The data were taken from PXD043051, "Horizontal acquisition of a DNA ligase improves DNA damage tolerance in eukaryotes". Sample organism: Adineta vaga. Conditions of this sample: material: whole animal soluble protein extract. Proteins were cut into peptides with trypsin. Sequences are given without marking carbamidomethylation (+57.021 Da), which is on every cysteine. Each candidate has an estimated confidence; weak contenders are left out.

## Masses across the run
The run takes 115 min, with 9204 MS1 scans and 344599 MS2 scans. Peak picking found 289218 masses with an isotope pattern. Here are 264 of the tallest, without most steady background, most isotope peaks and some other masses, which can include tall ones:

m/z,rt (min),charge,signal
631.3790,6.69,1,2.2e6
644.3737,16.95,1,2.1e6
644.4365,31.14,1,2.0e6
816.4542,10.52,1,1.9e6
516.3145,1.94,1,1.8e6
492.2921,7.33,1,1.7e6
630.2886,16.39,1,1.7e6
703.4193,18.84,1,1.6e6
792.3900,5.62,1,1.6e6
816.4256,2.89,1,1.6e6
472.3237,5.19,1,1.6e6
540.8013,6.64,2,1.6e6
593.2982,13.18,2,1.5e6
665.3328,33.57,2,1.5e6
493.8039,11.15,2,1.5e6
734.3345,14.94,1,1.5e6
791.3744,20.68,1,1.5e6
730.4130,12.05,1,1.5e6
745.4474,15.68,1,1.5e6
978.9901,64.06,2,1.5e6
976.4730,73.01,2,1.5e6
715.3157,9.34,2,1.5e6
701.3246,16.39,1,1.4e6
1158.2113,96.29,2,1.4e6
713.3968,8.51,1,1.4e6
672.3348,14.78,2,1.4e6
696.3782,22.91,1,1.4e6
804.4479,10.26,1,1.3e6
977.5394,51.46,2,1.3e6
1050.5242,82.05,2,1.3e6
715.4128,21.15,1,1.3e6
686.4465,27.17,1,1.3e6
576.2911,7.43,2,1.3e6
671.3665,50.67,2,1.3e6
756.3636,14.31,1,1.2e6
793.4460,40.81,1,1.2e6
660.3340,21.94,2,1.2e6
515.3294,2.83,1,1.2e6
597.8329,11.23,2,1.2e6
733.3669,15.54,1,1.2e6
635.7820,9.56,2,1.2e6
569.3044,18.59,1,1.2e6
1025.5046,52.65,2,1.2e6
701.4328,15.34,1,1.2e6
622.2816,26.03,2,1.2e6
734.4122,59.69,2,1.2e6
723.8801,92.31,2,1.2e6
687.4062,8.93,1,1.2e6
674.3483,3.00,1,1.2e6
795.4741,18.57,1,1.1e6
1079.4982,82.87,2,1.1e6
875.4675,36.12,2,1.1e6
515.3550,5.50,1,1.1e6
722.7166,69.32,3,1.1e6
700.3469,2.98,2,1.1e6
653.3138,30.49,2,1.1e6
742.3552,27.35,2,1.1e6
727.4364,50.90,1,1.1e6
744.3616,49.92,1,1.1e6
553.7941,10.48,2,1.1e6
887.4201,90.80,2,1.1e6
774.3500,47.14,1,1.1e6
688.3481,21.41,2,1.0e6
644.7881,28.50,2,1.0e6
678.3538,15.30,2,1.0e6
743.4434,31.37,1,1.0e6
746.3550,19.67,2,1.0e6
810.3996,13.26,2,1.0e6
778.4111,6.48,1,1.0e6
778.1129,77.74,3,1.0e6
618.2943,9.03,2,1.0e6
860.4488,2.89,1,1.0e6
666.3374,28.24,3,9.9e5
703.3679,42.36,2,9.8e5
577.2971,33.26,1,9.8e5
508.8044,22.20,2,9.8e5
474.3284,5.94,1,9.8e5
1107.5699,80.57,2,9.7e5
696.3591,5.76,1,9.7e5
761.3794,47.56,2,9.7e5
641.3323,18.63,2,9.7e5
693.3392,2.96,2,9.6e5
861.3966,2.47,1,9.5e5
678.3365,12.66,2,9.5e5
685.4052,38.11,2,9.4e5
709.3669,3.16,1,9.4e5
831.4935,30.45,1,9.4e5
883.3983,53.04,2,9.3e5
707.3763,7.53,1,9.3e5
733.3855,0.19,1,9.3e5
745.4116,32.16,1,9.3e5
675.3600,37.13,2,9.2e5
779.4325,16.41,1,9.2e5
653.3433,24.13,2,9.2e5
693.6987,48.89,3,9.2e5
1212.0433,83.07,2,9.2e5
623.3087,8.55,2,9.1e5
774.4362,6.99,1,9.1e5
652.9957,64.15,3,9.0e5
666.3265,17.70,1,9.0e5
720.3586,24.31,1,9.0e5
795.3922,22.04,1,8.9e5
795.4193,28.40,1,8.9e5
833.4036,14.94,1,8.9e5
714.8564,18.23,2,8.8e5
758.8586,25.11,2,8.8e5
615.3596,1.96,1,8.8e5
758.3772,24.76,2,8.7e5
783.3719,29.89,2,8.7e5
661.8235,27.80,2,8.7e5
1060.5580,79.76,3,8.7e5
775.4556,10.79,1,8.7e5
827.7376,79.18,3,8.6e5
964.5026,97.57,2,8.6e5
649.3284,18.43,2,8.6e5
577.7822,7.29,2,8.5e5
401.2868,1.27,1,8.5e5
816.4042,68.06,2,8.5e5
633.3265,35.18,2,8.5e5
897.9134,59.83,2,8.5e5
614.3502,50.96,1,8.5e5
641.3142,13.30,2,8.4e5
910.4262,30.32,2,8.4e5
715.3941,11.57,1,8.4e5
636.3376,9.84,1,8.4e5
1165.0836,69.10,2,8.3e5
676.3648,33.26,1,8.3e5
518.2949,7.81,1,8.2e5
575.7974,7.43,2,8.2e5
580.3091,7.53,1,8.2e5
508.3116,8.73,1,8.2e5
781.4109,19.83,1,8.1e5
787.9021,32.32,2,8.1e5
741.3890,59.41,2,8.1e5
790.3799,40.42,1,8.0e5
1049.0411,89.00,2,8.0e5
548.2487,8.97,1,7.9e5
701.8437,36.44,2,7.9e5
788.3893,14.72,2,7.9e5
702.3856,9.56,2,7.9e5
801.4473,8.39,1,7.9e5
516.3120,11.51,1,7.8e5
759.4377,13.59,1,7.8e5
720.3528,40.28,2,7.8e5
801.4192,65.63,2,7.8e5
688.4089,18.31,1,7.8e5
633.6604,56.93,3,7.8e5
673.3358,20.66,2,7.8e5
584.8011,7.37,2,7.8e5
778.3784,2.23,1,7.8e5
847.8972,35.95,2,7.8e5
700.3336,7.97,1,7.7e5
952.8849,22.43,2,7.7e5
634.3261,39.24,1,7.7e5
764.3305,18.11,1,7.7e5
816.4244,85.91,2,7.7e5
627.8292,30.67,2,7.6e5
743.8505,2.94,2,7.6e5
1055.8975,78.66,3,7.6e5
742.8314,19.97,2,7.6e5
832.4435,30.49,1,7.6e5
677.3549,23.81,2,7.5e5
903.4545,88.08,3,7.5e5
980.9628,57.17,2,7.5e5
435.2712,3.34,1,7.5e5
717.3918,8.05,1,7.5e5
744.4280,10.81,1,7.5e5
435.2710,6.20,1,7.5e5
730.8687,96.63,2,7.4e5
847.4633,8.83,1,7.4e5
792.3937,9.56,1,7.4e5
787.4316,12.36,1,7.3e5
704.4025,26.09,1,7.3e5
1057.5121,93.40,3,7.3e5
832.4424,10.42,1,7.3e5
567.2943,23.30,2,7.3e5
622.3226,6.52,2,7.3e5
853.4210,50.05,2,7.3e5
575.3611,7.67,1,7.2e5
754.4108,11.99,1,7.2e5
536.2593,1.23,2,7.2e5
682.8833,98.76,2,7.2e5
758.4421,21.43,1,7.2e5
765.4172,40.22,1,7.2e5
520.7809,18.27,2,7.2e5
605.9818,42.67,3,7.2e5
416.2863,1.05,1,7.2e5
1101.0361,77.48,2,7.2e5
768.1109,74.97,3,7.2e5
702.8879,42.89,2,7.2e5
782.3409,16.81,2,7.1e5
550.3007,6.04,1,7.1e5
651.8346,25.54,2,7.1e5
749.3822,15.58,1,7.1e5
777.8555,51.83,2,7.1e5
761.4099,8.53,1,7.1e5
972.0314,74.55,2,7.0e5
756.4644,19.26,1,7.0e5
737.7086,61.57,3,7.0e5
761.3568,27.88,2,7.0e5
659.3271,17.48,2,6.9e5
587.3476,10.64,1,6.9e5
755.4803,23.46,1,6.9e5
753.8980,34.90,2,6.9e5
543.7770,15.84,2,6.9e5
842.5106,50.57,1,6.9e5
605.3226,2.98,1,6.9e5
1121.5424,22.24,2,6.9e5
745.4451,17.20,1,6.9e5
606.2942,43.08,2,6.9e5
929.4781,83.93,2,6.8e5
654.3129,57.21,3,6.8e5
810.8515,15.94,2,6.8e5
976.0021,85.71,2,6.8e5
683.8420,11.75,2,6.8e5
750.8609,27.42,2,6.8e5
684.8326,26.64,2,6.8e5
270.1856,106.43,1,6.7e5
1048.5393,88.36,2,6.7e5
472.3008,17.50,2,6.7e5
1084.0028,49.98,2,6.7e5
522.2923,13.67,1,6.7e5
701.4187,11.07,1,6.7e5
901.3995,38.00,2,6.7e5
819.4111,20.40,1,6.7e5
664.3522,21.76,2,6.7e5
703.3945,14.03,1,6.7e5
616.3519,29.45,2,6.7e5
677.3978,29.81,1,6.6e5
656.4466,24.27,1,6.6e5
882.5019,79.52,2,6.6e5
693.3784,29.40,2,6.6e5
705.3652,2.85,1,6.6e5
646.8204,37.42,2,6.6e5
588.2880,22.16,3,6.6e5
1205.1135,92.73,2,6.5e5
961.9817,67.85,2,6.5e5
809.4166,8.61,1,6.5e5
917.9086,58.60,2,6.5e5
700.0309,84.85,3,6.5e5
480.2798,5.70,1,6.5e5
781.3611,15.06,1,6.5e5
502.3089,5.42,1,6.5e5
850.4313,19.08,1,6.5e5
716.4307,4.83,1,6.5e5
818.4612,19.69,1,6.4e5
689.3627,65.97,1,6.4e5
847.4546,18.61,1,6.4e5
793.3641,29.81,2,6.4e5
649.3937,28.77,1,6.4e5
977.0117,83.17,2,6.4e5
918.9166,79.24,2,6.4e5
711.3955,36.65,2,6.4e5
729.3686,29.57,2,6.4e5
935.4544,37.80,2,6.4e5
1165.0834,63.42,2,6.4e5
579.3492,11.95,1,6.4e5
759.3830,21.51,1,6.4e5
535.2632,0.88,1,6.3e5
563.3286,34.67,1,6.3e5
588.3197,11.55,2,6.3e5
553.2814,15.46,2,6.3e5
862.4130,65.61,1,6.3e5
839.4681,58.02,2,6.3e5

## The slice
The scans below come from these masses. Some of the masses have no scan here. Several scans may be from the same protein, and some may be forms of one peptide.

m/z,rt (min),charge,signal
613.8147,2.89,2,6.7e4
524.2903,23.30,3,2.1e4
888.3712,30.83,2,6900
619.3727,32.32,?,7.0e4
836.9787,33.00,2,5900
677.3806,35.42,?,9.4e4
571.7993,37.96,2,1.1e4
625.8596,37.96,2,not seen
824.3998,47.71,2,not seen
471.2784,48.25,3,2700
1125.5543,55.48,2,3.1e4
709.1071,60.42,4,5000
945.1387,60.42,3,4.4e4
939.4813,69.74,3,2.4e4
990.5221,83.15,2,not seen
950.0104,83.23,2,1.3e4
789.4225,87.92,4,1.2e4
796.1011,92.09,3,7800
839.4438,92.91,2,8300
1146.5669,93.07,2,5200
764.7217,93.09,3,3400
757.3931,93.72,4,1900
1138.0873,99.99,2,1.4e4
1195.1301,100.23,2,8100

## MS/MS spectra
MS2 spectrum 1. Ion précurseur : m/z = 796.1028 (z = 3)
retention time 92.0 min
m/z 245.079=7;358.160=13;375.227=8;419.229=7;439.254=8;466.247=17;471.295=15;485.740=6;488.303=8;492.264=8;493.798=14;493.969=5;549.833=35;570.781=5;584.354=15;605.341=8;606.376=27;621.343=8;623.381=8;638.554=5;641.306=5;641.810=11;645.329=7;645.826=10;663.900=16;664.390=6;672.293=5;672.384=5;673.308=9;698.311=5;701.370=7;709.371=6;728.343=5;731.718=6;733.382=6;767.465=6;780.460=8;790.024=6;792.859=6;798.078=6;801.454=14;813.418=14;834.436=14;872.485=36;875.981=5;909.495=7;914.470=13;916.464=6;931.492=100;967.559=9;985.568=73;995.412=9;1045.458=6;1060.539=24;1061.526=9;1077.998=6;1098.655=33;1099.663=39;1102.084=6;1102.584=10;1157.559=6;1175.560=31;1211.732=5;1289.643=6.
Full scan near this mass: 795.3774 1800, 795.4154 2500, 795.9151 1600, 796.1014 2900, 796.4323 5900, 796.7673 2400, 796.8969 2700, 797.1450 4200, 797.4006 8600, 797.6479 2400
Best match: ALFSKPDLLLLDEPTNMLDLK - 99%
Protein: ABC transporter domain-containing protein (EDS130_LOCUS308, A0A813MSI8, Adineta ricciae)
Peak annotations: {"y8": 931.492, "b9": 985.568, "b10 M+1": 1099.663, "b8": 872.485, "b10^2": 549.833, "b10": 1098.655, "y10": 1175.560, "b11^2": 606.376, "y9": 1060.539, "y8^2": 466.247, "y7": 834.436, "y8-17": 914.470, "internal-LDE": 358.160, "b9-18": 967.559, "y3": 375.227, "y4": 488.303, "internal-PDLL": 439.254, "y12^2": 701.370, "b4": 419.229, "internal-DE": 245.079, "y6": 733.382, "y10-18": 1157.559, "b16-17^2": 875.981, "b11": 1211.732}

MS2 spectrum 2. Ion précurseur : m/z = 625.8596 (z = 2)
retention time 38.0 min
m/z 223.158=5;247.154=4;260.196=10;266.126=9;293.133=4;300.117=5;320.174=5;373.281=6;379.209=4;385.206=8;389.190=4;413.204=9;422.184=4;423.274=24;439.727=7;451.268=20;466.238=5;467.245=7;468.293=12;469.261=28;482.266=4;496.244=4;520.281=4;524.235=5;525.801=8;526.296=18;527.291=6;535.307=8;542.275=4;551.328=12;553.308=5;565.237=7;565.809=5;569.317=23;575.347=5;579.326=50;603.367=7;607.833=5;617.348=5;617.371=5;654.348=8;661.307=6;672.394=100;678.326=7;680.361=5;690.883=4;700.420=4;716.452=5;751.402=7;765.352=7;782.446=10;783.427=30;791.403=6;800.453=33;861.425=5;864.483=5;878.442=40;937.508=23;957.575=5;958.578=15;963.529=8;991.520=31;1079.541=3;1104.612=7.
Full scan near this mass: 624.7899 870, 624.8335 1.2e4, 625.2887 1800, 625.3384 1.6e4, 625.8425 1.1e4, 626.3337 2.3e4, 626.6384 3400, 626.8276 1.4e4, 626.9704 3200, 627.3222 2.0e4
Best match: ISLHQPSDIIK - 50% / ISLHQPSDILK - 50%
Protein: Uncharacterized protein (EDS130_LOCUS14118, A0A815AZ78, Adineta ricciae)
Peak annotations for the leading candidate: {"y6": 672.394, "b5": 579.326, "b8": 878.442, "y7": 800.453, "b9": 991.520, "y7-17": 783.427, "y8^2": 469.261, "a4": 423.274, "y8": 937.508, "y10^2": 569.317, "b4": 451.268, "a5": 551.328, "y7-18": 782.446, "y2": 260.196, "internal-PSDI": 413.204, "internal-HQ": 266.126, "a9": 963.529, "y9^2": 525.801, "b10": 1104.612, "b8^2": 439.727, "y3": 373.281, "y5": 575.347, "precursor-17^2": 617.348, "internal-LHQ": 379.209}

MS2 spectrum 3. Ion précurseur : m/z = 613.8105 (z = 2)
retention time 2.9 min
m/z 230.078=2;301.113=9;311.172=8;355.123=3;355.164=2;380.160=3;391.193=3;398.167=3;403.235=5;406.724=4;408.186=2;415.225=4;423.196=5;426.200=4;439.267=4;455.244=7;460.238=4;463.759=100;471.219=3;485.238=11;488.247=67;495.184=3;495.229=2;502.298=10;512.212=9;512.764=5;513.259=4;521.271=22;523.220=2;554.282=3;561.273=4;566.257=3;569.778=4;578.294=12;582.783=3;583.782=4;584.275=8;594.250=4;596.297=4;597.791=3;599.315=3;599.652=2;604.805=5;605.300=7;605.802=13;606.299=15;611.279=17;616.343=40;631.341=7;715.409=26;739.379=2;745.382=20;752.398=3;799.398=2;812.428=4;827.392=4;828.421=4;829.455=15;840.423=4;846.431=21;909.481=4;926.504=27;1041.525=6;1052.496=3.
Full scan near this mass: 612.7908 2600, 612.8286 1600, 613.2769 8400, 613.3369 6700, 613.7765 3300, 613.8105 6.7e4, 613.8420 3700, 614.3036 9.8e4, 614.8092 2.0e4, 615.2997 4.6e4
Best match: ANDPNVKPSER - 99%
Protein: Uncharacterized protein (EDS130_LOCUS36252, A0A815L3D3, Adineta ricciae)
Peak annotations: {"y8^2": 463.759, "y4": 488.247, "y5": 616.343, "y8": 926.504, "y6": 715.409, "y9^2": 521.271, "b6": 611.279, "y7": 829.455, "y10^2": 578.294, "b3": 301.113, "b5": 512.212, "internal-PNV": 311.172, "precursor-17^2": 605.300, "y8-17^2": 455.244, "y9": 1041.525, "precursor-18^2": 604.805, "y9-17^2": 512.764, "y8-17": 909.481, "internal-PNVK": 439.267, "y10-17^2": 569.778, "b6-17": 594.250, "y7-17": 812.428, "y7^2": 415.225, "internal-DPNV": 426.200, "y7-17^2": 406.724, "y5-17": 599.315, "y3": 391.193, "b5-17": 495.184, "y4-17": 471.219, "b4": 398.167, "b10": 1052.496, "b4-18": 380.160, "internal-ND": 230.078, "b7": 739.379}

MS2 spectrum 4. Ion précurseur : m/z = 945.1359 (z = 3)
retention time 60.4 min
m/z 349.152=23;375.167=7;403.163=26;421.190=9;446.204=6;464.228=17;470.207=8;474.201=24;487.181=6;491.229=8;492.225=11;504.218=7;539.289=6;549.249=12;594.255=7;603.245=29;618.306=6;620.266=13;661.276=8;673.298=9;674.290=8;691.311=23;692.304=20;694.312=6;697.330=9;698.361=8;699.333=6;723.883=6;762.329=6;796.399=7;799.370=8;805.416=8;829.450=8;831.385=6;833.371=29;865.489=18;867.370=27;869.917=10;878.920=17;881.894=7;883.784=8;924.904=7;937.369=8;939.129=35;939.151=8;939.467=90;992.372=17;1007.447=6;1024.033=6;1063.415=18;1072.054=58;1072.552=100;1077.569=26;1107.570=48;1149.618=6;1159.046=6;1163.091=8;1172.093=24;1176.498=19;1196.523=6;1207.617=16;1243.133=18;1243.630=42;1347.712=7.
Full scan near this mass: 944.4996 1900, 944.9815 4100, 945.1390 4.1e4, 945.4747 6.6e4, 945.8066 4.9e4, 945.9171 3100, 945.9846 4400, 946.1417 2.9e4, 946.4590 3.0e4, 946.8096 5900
Best match: QGYAAEAPYDAIHVGAAAPDTPHELIR - 90%
Protein: Exportin-4 (XAT740_LOCUS12863, A0A814GDH5, Adineta ricciae)
Peak annotations: {"y20^2 M+1": 1072.552, "precursor-17^3": 939.467, "y20^2": 1072.054, "y21^2": 1107.570, "y24^2 M+1": 1243.630, "precursor-18^3": 939.129, "b6-17": 603.245, "y9": 1077.569, "b4-17": 403.163, "b5-17": 474.201, "y22^2": 1172.093, "b7": 691.311, "b3": 349.152, "y24^2": 1243.133, "y7": 865.489, "b18^2": 878.920, "y23^2": 1207.617, "b6": 620.266, "b18-18^2": 869.917, "internal-PYDAIH": 697.330, "b7-18": 673.298, "b16-17^2": 799.370, "y22-18^2": 1163.091, "b7-17": 674.290, "b5": 491.229, "y13": 1347.712, "y14^2": 723.883, "y9^2": 539.289, "b13^2": 694.312}

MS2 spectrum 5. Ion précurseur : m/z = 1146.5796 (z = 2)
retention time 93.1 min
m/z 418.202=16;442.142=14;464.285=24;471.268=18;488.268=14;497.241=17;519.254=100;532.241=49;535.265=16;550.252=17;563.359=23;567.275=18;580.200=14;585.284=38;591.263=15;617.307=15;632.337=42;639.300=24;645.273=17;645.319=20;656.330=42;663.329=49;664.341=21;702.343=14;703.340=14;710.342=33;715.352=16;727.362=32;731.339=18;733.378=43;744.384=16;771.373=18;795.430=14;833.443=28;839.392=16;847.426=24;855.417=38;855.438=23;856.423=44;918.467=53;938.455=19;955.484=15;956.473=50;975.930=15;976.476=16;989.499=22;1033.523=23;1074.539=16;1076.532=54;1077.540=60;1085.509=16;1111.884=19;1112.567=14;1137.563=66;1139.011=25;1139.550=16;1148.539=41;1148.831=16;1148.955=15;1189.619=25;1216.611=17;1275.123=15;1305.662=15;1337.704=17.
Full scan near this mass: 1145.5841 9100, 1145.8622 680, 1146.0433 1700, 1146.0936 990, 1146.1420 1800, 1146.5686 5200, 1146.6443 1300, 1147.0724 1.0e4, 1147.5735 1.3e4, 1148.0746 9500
Best match: QVLEDAAQTFLSAANTITNER - 99%
Protein: a variant or close relative of Exportin-4 (XAT740_LOCUS12863, A0A814GDH5, Adineta ricciae)
Peak annotations: {"y4": 519.254, "precursor-18^2": 1137.563, "y10 M+1": 1077.540, "y10": 1076.532, "y8": 918.467, "b9": 956.473, "y6": 733.378, "y5": 632.337, "b6": 656.330, "b5": 585.284, "b8": 855.417, "b7-17": 710.342, "b7": 727.362, "y11": 1189.619, "b6-17": 639.300, "y7": 847.426, "y9": 989.499, "b9-18": 938.455, "b5-18": 567.275, "b11": 1216.611, "b10-18": 1085.509, "y3": 418.202, "y18^2": 976.476}

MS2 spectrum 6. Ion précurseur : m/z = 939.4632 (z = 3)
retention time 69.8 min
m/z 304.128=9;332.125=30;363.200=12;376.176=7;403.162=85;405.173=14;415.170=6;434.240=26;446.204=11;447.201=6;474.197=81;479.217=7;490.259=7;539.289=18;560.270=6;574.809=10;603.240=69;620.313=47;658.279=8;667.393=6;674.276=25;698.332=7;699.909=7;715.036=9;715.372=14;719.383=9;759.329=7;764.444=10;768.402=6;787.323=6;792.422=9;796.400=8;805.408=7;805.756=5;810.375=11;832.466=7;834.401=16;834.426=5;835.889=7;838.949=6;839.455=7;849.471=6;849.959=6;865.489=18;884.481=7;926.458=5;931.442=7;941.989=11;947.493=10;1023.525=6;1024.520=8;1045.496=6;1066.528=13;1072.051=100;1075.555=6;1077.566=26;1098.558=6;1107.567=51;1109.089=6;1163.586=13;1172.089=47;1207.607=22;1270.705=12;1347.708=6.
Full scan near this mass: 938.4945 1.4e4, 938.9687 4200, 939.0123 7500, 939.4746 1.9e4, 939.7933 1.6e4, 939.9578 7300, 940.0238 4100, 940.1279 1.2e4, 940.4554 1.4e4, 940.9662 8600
Compared with scan 4, this peptide measures about 17.02 Da lighter. Shared peaks include scan 4's y7, y9, y9^2, y13, y20^2, y21^2, y22^2 and y23^2. Shifted by that mass: that scan's b3 to 332.125, b6 to 603.240.
Best match: (pyro)-QGYAAEAPYDAIHVGAAAPDTPHELIR - 99%
Protein: Exportin-4 (XAT740_LOCUS12863, A0A814GDH5, Adineta ricciae)
Peak annotations: {"y20^2": 1072.051, "b4": 403.162, "b5": 474.197, "b6": 603.240, "y21^2": 1107.567, "y22^2": 1172.089, "b3": 332.125, "y9": 1077.566, "b7": 674.276, "y23^2": 1207.607, "y9^2": 539.289, "y7": 865.489, "y14-17^2": 715.372, "y22-17^2": 1163.586, "y18^2": 941.989, "a5": 446.204, "y6": 764.444, "y10^2": 574.809, "y15^2": 792.422, "a3": 304.128, "y17^2": 884.481, "y21-18^2": 1098.558, "y13": 1347.708, "internal-PYDAI": 560.270, "y5": 667.393, "y19^2": 1023.525}

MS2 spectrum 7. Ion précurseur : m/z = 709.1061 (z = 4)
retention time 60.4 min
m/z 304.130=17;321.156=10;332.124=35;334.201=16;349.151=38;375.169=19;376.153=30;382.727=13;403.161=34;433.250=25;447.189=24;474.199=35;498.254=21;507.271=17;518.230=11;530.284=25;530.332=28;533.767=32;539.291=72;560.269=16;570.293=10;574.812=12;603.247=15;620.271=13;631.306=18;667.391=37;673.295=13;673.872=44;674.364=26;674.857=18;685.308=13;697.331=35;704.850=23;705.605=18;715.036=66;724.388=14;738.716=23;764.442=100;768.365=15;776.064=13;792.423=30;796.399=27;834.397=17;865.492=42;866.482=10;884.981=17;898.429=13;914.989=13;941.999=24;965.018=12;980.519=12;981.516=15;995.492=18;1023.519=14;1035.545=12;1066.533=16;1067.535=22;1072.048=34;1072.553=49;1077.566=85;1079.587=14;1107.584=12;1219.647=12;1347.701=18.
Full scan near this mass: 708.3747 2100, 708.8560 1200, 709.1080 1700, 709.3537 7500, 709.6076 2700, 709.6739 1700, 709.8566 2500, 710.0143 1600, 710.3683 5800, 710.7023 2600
The same neutral mass as scan 4, in a different charge state and at about the same time. Shared peaks include that scan's b3, b6, y7, y9, y9^2, y13, y20^2 and y21^2.
Best match: QGYAAEAPYDAIHVGAAAPDTPHELIR - 99%
Protein: Exportin-4 (XAT740_LOCUS12863, A0A814GDH5, Adineta ricciae)
Peak annotations: {"y6": 764.442, "y9": 1077.566, "y9^2": 539.291, "y20^3": 715.036, "y20^2 M+1": 1072.553, "y7": 865.492, "b3": 349.151, "y5": 667.391, "internal-PYDAIH": 697.331, "b3-17": 332.124, "b5-17": 474.199, "b4-17": 403.161, "y20^2": 1072.048, "y15^2": 792.423, "internal-PYD": 376.153, "y4": 530.332, "y13^2": 674.364, "y7^2": 433.250, "y9-18^2": 530.284, "y18^2": 941.999, "internal-APYD": 447.189, "precursor-17^4": 704.850, "y21^3": 738.716, "y13": 1347.701, "b17-18^2": 834.397, "y5^2": 334.201, "y8 M+1": 981.516, "b6-17": 603.247, "y19^2": 1023.519, "y6^2": 382.727, "b6": 620.271, "b7-18": 673.295, "b13-18^2": 685.308, "y8": 980.519, "y11": 1219.647, "y10^2": 574.812, "y21^2": 1107.584, "a3": 321.156}

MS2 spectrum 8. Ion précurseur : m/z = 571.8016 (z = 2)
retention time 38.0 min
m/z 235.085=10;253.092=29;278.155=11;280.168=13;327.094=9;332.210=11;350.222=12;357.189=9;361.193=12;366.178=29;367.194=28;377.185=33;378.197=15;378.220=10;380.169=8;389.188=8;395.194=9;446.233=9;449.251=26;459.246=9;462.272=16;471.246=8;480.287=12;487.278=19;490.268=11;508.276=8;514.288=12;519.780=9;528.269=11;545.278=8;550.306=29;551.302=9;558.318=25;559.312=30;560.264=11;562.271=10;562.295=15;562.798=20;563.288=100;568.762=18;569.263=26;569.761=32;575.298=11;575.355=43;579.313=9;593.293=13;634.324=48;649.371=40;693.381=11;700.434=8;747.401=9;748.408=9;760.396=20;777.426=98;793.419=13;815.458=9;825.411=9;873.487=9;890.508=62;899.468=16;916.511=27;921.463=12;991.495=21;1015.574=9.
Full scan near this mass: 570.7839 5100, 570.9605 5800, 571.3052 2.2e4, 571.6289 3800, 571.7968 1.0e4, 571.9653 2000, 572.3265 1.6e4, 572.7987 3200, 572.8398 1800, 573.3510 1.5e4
Best match: DHIQVFIDR - 99%
Protein: ABC transporter domain-containing protein (EDS130_LOCUS308, A0A813MSI8, Adineta ricciae)
Peak annotations: {"precursor-17^2": 563.288, "y6": 777.426, "y7": 890.508, "y5": 649.371, "y4": 550.306, "b2": 253.092, "b3": 366.178, "y6-17": 760.396, "precursor-18^2": 562.798, "b5": 593.293, "y8^2": 514.288, "b5-18": 575.298, "b2-18": 235.085, "y7-17": 873.487}

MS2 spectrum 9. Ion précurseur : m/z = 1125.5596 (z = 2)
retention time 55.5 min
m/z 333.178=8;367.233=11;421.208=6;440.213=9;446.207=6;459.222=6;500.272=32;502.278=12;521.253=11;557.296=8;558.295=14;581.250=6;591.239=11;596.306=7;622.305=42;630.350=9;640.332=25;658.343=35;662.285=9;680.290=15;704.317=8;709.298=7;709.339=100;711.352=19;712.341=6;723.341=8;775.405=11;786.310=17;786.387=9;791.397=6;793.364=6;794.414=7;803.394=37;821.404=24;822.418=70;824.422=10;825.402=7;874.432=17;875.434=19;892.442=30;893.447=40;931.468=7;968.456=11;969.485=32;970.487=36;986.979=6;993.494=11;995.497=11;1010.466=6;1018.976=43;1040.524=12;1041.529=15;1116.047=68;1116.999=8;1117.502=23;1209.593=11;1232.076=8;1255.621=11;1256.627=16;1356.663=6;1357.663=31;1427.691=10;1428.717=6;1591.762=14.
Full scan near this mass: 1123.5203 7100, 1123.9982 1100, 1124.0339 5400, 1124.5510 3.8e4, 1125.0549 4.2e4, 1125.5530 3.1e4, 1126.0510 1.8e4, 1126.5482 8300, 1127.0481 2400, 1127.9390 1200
Best match: none found

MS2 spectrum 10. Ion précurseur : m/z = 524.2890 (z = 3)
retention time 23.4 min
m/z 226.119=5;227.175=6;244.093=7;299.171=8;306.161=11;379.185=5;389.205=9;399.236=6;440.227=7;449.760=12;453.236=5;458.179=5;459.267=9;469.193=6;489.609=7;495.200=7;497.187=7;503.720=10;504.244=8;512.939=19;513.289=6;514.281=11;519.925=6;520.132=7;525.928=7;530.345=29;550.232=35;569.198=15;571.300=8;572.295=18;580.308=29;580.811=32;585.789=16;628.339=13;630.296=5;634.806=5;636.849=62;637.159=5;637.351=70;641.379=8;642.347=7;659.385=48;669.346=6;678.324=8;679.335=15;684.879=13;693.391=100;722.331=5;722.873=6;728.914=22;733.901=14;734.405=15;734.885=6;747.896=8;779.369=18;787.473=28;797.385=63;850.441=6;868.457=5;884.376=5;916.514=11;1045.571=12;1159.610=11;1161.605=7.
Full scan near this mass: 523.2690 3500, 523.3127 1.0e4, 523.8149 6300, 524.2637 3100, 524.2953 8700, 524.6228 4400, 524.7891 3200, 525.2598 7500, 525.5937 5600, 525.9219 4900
Best match: NALLNEEKELNKR - 99%
Protein: ABC transporter domain-containing protein (EDS130_LOCUS308, A0A813MSI8, Adineta ricciae)
Peak annotations: {"y11^2": 693.391, "y10^2 M+1": 637.351, "y10^2": 636.849, "y5": 659.385, "y9^2 M+1": 580.811, "y9^2": 580.308, "y4": 530.345, "y6": 787.473, "y12^2": 728.914, "y11-17^2": 684.879, "y10-17^2": 628.339, "y7-18^2": 449.760, "y8": 1045.571, "y8-18^2": 514.281, "y7": 916.514, "y9": 1159.610, "y9-18^2": 571.300, "b3": 299.171, "y5-18": 641.379, "y5-17": 642.347, "internal-NE": 244.093, "internal-LL": 227.175}

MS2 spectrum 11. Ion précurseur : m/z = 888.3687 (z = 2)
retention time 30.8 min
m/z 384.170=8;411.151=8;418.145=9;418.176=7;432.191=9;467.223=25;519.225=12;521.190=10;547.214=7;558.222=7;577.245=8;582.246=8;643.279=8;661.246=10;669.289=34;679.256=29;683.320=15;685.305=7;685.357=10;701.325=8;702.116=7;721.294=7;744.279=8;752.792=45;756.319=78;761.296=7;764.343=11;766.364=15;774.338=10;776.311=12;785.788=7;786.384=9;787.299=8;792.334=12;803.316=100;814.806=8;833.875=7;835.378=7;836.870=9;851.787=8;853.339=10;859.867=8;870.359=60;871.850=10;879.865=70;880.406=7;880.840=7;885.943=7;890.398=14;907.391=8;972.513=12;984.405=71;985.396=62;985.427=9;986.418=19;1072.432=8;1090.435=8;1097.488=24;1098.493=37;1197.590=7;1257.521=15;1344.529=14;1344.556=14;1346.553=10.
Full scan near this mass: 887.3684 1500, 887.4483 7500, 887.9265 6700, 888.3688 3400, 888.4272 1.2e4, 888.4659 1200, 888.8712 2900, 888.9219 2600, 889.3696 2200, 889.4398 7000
Best match: GITCSCLNNSSDEYR - 99%
Protein: Exportin-4 (XAT740_LOCUS12863, A0A814GDH5, Adineta ricciae)
Peak annotations: {"y13^2": 803.316, "y6": 756.319, "y8": 984.405, "precursor-17^2": 879.865, "y7": 870.359, "y12^2": 752.792, "y5": 669.289, "b6": 679.256, "y3": 467.223, "y9": 1097.488, "y10": 1257.521, "y11": 1344.556, "b7": 792.334, "b5": 519.225, "a7": 764.343, "b6-18": 661.246, "b7-18": 774.338, "y7-17": 853.339, "b4": 432.191, "y4": 582.246, "y14^2": 859.867, "y12-17^2": 744.279, "b10-17": 1090.435}

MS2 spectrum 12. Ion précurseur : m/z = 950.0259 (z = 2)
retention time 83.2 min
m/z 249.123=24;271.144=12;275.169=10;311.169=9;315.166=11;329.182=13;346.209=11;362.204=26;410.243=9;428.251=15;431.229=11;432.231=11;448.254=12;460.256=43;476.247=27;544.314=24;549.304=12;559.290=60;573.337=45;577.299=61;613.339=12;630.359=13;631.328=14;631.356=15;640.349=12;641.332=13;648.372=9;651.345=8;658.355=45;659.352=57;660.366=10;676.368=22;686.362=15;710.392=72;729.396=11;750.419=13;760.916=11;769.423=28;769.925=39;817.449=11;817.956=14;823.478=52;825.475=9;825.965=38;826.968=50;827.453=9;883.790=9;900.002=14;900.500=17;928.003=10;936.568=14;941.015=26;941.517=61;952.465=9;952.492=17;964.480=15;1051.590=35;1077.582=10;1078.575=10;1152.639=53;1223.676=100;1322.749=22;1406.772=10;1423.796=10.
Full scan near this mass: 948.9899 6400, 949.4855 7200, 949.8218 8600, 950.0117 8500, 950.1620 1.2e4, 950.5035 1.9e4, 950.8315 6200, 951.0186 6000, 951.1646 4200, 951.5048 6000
Best match: TFLNTVATDILHLNAQK - 99%
Protein: a variant or close relative of ABC transporter domain-containing protein (EDS130_LOCUS308, A0A813MSI8, Adineta ricciae)
Peak annotations: {"y11": 1223.676, "y6": 710.392, "precursor-17^2": 941.517, "b5": 577.299, "b5-18": 559.290, "b6-17": 659.352, "y10": 1152.639, "y7": 823.478, "b6-18": 658.355, "y5": 573.337, "y4": 460.256, "y14^2 M+1": 769.925, "y15^2": 825.965, "y9": 1051.590, "y14^2": 769.423, "b4": 476.247, "precursor-18^2": 941.015, "b3": 362.204, "b2": 249.123, "y12": 1322.749, "b6": 676.368, "internal-LNTV": 428.251, "y15-17^2 M+1": 817.956, "y8": 936.568, "y3-17": 329.182, "a4": 448.254, "a5": 549.304, "y3": 346.209, "b7-18": 729.396, "y14-17^2": 760.916, "y15-17^2": 817.449, "internal-NTV": 315.166, "y13-17": 1406.772, "y2": 275.169, "y13": 1423.796, "a6": 648.372}

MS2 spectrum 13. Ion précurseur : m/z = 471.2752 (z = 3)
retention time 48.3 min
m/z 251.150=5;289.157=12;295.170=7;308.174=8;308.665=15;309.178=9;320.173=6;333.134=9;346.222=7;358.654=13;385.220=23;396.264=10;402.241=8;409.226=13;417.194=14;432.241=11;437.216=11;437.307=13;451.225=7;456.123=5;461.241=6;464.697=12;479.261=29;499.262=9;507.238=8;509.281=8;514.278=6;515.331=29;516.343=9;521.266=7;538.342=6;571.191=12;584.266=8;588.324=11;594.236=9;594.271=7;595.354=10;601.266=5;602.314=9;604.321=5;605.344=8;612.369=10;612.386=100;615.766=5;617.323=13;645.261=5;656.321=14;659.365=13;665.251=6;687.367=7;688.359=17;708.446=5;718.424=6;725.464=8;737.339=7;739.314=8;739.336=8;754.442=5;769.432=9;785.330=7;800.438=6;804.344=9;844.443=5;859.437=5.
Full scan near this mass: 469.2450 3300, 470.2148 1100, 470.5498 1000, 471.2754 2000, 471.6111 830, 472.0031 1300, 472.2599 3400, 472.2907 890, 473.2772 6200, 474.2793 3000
Best match: HIIDHALPLLNR - 99%
Protein: a variant or close relative of Exportin-4 (XAT740_LOCUS12863, A0A814GDH5, Adineta ricciae)
Peak annotations: {"y5": 612.386, "b4": 479.261, "y4": 515.331, "y3-17": 385.220, "b5^2": 308.665, "a6": 659.365, "y2": 289.157, "internal-IDHA": 437.216, "y5-17": 595.354, "y6": 725.464, "y3": 402.241, "b3-18": 346.222, "b6": 687.367, "b7": 800.438, "b2": 251.150, "y6-17": 708.446}

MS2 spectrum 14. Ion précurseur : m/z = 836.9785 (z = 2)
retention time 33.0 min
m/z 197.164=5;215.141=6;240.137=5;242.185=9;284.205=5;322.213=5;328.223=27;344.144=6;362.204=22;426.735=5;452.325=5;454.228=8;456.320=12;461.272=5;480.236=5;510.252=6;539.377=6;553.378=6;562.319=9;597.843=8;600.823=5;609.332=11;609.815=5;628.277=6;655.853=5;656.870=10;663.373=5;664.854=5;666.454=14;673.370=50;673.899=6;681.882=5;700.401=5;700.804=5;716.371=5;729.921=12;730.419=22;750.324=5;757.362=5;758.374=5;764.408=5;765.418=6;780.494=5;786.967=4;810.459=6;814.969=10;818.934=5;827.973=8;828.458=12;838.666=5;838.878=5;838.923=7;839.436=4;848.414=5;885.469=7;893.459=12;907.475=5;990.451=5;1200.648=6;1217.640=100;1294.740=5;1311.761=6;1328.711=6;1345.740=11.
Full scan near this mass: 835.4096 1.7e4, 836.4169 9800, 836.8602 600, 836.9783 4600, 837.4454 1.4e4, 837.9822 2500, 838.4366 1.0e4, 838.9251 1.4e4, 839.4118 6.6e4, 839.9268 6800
Best match: none found

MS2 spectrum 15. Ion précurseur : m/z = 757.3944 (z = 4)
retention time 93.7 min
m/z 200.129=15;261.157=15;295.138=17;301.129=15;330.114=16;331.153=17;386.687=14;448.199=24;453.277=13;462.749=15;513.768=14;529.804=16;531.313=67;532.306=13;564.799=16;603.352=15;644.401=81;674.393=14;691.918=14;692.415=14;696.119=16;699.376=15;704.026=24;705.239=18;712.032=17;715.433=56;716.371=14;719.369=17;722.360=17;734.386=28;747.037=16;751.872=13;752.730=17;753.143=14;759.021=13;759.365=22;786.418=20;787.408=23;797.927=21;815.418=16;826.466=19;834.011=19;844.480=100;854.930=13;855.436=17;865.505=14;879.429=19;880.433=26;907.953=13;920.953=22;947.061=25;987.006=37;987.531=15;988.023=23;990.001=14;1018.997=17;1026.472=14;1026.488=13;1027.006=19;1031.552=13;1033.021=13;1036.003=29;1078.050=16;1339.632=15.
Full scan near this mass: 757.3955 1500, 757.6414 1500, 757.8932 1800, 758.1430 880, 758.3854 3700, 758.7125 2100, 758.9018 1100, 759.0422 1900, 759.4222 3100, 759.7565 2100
Best match: NPHILVLDEPTNHLDMETIEALAEAIK - 90%
Protein: ABC transporter domain-containing protein (EDS130_LOCUS308, A0A813MSI8, Adineta ricciae)
Peak annotations: {"y8": 844.480, "y6": 644.401, "y5": 531.313, "y7": 715.433, "y8-18": 826.466, "b18-17^2": 1027.006, "b3-18": 331.153, "b15^2 M+1": 855.436, "b10^2": 564.799, "y10^2": 529.804, "b6": 674.393, "precursor-17^4": 753.143, "y18-17^2": 990.001, "b9": 1031.552, "b15^2": 854.930, "b18-18^2": 1026.488}

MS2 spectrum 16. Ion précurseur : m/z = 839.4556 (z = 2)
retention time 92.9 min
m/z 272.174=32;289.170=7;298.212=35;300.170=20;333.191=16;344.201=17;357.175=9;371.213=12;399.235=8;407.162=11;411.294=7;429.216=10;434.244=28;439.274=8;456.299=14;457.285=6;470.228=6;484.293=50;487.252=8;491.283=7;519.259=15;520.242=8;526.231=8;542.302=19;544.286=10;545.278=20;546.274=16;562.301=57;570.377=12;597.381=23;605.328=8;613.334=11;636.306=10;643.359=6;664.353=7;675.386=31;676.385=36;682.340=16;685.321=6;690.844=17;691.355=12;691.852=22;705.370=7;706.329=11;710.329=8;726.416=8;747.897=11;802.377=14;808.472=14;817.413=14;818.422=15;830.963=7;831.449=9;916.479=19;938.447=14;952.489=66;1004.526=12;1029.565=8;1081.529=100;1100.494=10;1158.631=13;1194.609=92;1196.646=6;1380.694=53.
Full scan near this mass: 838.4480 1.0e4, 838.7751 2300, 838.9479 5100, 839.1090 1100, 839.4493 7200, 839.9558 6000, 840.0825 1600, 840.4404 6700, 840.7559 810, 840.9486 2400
Best match: AIIWLENYLQTWK - 99%
Protein: ABC transporter domain-containing protein (EDS130_LOCUS308, A0A813MSI8, Adineta ricciae)
Peak annotations: {"y8": 1081.529, "y9": 1194.609, "y7": 952.489, "y4": 562.301, "y10": 1380.694, "b4": 484.293, "b3": 298.212, "internal-IW-28": 272.174, "y5": 675.386, "y3": 434.244, "b5": 597.381, "internal-IW": 300.170, "y4-17": 545.278, "y10^2": 690.844, "y2": 333.191, "y10-17^2": 682.340, "internal-NYLQ": 519.259, "a4": 456.299, "internal-WLE": 429.216, "y4-18": 544.286, "internal-LEN": 357.175, "b6": 726.416, "internal-LENY": 520.242}

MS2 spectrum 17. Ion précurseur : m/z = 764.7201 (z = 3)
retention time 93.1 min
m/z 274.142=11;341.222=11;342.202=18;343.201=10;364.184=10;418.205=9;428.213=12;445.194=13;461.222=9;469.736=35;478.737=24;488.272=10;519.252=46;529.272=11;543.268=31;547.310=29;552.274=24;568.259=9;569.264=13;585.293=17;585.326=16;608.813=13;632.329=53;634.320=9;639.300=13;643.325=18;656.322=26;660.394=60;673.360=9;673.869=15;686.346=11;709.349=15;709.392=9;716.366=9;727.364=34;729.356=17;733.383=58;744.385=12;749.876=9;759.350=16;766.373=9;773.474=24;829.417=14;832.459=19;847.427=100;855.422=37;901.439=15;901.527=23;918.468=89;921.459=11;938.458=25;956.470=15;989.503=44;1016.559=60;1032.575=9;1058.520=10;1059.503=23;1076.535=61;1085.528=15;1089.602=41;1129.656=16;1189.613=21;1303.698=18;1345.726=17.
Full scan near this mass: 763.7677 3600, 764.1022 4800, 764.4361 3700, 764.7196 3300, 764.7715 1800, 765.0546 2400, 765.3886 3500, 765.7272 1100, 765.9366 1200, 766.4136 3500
The same neutral mass as scan 5, at another charge and at about the same time. The peaks in common include that scan's y4, y5, y6, y7, y8, y9, y10 and y11.
Best match: QVLEDAAQTFLSAANTITNER - 99%
Protein: a variant or close relative of Exportin-4 (XAT740_LOCUS12863, A0A814GDH5, Adineta ricciae)
Peak annotations: {"y7": 847.427, "y8": 918.468, "y10": 1076.535, "y6": 733.383, "y5": 632.329, "y4": 519.252, "y9": 989.503, "b8": 855.422, "b7": 727.364, "b6": 656.322, "b9-18": 938.458, "y10-17": 1059.503, "y11": 1189.613, "b5": 585.293, "b9": 956.470, "y8-17": 901.439, "b7-18": 709.349, "b10-18": 1085.528, "y7-18": 829.417, "b6-17": 639.300, "b3": 341.222, "internal-LSAA": 343.201, "y10-18": 1058.520, "b5-17": 568.259, "y3": 418.205, "y6-17": 716.366}
Looks chimeric with: ILDVGSIVNLMVEK, 2+, precursor 765.44. Ions: b3 342.202, b6 585.326, y7 832.459, y9 1032.575, y10 1089.602, y12 1303.698

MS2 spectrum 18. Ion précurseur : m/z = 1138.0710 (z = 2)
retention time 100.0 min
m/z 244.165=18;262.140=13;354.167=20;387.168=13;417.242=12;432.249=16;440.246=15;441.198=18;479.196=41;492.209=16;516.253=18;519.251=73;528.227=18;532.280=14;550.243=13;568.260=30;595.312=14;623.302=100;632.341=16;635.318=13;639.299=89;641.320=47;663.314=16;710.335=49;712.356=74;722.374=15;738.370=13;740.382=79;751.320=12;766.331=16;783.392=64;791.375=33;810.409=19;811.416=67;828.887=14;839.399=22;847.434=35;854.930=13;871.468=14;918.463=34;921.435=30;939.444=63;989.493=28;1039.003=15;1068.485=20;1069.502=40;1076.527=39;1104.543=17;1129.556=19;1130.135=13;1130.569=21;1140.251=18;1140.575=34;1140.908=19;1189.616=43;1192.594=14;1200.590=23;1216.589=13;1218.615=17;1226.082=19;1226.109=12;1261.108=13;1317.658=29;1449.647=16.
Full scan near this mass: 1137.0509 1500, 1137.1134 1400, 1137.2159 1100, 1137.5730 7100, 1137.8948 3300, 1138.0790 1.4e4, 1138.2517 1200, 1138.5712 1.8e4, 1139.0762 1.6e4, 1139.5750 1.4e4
Against scan 17, the neutral mass is about 17.01 Da lighter. Recurring here: scan 17's y4, y5, y7, y8, y9, y10 and y11. Shifted by that mass: scan 17's b6 to 639.299, b9 to 939.444.
Best match: (pyro)-QVLEDAAQTFLSAANTITNER - 99%
Protein: a variant or close relative of Exportin-4 (XAT740_LOCUS12863, A0A814GDH5, Adineta ricciae)
Peak annotations: {"b6": 639.299, "y4": 519.251, "y14^2": 783.392, "b9": 939.444, "b7": 710.335, "y11": 1189.616, "y10": 1076.527, "y7": 847.434, "y8": 918.463, "b5": 568.260, "b9-18": 921.435, "y9": 989.493, "b10-18": 1068.485, "y15-17^2": 810.409, "precursor-17^2": 1129.556, "y5": 632.341, "y11^2": 595.312, "b5-18": 550.243}

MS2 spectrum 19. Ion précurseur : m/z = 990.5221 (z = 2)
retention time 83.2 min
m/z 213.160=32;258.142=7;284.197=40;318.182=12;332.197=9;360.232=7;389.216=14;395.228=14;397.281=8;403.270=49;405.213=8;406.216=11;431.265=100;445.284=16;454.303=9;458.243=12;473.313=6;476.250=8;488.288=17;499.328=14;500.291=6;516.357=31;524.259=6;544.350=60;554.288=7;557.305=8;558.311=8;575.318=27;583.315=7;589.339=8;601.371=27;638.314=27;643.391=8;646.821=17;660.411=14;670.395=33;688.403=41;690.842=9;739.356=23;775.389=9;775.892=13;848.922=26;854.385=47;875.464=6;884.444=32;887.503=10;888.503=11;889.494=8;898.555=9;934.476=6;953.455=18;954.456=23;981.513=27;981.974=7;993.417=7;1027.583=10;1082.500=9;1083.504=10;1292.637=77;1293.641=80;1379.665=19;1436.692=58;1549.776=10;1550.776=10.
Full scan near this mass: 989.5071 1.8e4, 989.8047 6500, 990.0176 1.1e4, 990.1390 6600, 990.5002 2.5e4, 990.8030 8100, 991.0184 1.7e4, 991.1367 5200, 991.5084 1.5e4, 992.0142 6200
Best match: FGITGDTALQSVLSLSGGQK as its M+1 isotope - 30% / FGITGDTALQ(deam)SVLSLSGGQK - 25%
Protein: ABC transporter domain-containing protein (EDS130_LOCUS308, A0A813MSI8, Adineta ricciae), if the peptide is right
Peak annotations for the leading candidate: {"precursor-17^2": 981.513, "y4": 389.216, "b3": 318.182, "b5-18": 458.243, "y9": 888.503, "y3": 332.197, "b5": 476.250, "y6": 589.339, "y2-17": 258.142}

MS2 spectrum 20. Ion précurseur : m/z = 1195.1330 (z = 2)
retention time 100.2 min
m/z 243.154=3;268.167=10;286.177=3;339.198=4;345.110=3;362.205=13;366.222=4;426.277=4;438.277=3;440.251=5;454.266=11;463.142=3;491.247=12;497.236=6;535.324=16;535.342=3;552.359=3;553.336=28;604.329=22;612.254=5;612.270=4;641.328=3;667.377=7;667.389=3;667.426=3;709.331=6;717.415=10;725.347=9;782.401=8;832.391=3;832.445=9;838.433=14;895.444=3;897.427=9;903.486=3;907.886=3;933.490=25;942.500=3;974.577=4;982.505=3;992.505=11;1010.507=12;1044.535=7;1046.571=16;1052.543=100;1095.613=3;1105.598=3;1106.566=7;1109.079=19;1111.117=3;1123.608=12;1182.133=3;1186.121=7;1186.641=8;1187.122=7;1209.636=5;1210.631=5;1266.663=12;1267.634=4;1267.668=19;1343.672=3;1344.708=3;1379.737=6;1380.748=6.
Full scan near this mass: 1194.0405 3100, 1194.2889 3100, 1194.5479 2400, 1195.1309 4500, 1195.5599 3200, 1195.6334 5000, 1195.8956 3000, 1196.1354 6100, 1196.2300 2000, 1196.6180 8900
Best match: ATLPAVNDDILGYITDILETNK - 99%
Protein: ABC transporter domain-containing protein (EDS130_LOCUS308, A0A813MSI8, Adineta ricciae)
Peak annotations: {"y19^2": 1052.543, "b6": 553.336, "y8": 933.490, "y5": 604.329, "y20^2": 1109.079, "b6-18": 535.324, "y9": 1046.571, "y3": 362.205, "b11": 1123.608, "b10": 1010.507, "y11": 1266.663, "y4": 491.247, "b10-18": 992.505, "b5": 454.266, "b3-18": 268.167, "y6": 717.415, "b9": 897.427, "y7": 832.445, "b8": 782.401, "b7": 667.377, "precursor-18^2": 1186.121, "b11-17": 1106.566, "internal-PAVND": 497.236, "y12 M+1": 1380.748, "y12": 1379.737, "y10 M+1": 1210.631, "y10": 1209.636, "b3": 286.177, "b11-18": 1105.598, "b13": 1343.672}

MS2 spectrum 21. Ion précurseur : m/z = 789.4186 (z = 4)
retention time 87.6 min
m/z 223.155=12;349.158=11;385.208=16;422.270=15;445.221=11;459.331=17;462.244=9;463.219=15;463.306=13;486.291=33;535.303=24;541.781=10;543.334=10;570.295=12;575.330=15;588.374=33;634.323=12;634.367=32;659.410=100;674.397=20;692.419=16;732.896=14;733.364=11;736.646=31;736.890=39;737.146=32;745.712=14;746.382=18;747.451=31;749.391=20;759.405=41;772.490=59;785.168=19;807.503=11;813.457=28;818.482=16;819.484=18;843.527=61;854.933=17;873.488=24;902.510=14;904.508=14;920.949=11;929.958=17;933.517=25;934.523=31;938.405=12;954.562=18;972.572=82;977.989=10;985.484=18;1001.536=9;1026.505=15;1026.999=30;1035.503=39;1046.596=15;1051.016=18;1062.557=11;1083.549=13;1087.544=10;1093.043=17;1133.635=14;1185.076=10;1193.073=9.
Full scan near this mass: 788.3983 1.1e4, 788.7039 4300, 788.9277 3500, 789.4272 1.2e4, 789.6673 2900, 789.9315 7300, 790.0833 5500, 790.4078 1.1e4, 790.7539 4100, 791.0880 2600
Compared with scan 15, this peptide measures about 128.10 Da heavier. Recurring here: scan 15's b6 and b15^2. Shifted by that mass: that scan's y5 to 659.410 (y6 here), y6 to 772.490 (y7 here), y7 to 843.527 (y8 here), y8 to 972.572 (y9 here).
Best match: NPHILVLDEPTNHLDMETIEALAEAIKK - 99%
Protein: ABC transporter domain-containing protein (EDS130_LOCUS308, A0A813MSI8, Adineta ricciae)
Peak annotations: {"y6": 659.410, "y9": 972.572, "y8": 843.527, "y7": 772.490, "b18^2": 1035.503, "y26^4 M+1": 736.890, "y5": 588.374, "y26^4 M+2": 737.146, "y26^4": 736.646, "b18-17^2": 1026.999, "b6": 674.397, "precursor-17^4": 785.168, "y9-18": 954.562, "b15^2": 854.933, "y4": 459.331, "internal-EALA": 385.208, "y8^2": 422.270, "b18-18^2": 1026.505, "b5": 575.330, "b8": 902.510, "internal-HILV": 463.306, "b15^3": 570.295, "b3": 349.158, "y19^2": 1062.557, "b4-17": 445.221, "y10^2": 543.334, "b4": 462.244}

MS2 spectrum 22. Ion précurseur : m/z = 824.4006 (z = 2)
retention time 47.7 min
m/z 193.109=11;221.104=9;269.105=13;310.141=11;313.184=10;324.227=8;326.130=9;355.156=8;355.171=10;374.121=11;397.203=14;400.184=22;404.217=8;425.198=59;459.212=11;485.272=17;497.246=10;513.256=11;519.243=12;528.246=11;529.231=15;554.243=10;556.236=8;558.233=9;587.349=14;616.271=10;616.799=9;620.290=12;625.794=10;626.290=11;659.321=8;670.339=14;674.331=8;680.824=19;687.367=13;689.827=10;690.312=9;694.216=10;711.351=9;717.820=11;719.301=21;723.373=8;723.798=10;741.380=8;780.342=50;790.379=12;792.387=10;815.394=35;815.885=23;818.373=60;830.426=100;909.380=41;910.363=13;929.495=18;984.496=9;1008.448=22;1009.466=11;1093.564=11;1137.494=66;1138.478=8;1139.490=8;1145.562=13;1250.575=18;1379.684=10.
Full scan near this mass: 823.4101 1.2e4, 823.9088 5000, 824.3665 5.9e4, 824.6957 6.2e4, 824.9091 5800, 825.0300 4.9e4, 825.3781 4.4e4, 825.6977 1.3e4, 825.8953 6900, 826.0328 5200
Best match: HMGVMYVPLTDEQK - 99%
Protein: Exportin-4 (XAT740_LOCUS12863, A0A814GDH5, Adineta ricciae)
Peak annotations: {"y7": 830.426, "b7": 818.373, "b4": 425.198, "precursor-18^2": 815.394, "precursor-17^2": 815.885, "b6": 719.301, "y8": 929.495, "a4": 397.203, "b2": 269.105, "y5": 620.290, "y4": 519.243, "a7": 790.379, "internal-LTDE": 459.212, "a5": 528.246, "y12": 1379.684, "b3": 326.130, "b5": 556.236, "y3": 404.217}

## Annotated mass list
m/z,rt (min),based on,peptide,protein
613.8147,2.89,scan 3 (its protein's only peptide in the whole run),ANDPNVKPSER,Uncharacterized protein (A0A815L3D3) (rests on one peptide)
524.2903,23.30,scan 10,NALLNEEKELNKR,ABC transporter domain-containing protein (A0A813MSI8)
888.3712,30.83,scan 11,GITCSCLNNSSDEYR,Exportin-4 (A0A814GDH5)
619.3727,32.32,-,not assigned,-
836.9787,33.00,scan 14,not assigned,-
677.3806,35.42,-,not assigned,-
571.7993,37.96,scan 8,DHIQVFIDR,ABC transporter domain-containing protein (A0A813MSI8)
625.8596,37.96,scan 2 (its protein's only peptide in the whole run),ISLHQPSDIIK (I or L uncertain),Uncharacterized protein (A0A815AZ78) (rests on one peptide)
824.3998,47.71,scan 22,HMGVMYVPLTDEQK,Exportin-4 (A0A814GDH5)
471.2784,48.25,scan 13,HIIDHALPLLNR,a variant or close relative of Exportin-4 (A0A814GDH5)
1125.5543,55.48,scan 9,not assigned,-
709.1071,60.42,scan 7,QGYAAEAPYDAIHVGAAAPDTPHELIR,Exportin-4 (A0A814GDH5)
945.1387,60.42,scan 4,QGYAAEAPYDAIHVGAAAPDTPHELIR,Exportin-4 (A0A814GDH5)
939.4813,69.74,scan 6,(pyro)-QGYAAEAPYDAIHVGAAAPDTPHELIR,Exportin-4 (A0A814GDH5)
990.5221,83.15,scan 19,FGITGDTALQSVLSLSGGQK as its M+1 isotope (only a guess),"ABC transporter domain-containing protein (A0A813MSI8), if the peptide is right"
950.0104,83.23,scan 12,TFLNTVATDILHLNAQK,a variant or close relative of ABC transporter domain-containing protein (A0A813MSI8)
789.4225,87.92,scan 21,NPHILVLDEPTNHLDMETIEALAEAIKK,ABC transporter domain-containing protein (A0A813MSI8)
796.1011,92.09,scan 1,ALFSKPDLLLLDEPTNMLDLK,ABC transporter domain-containing protein (A0A813MSI8)
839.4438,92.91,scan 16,AIIWLENYLQTWK,ABC transporter domain-containing protein (A0A813MSI8)
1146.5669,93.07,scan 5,QVLEDAAQTFLSAANTITNER,a variant or close relative of Exportin-4 (A0A814GDH5)
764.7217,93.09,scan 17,QVLEDAAQTFLSAANTITNER,a variant or close relative of Exportin-4 (A0A814GDH5)
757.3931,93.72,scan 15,NPHILVLDEPTNHLDMETIEALAEAIK,ABC transporter domain-containing protein (A0A813MSI8)
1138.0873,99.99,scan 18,(pyro)-QVLEDAAQTFLSAANTITNER,a variant or close relative of Exportin-4 (A0A814GDH5)
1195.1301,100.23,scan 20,ATLPAVNDDILGYITDILETNK,ABC transporter domain-containing protein (A0A813MSI8)

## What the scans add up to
- Scans 1, 8, 10, 12, 15, 16, 20 and 21: 8 peptides of ABC transporter domain-containing protein (EDS130_LOCUS308, A0A813MSI8, Adineta ricciae) or of its close relatives. Scan 19 may belong here too.
- Scans 4, 5, 6, 7, 11, 13, 17, 18 and 22: 5 peptides of Exportin-4 (XAT740_LOCUS12863, A0A814GDH5, Adineta ricciae) or of its close relatives.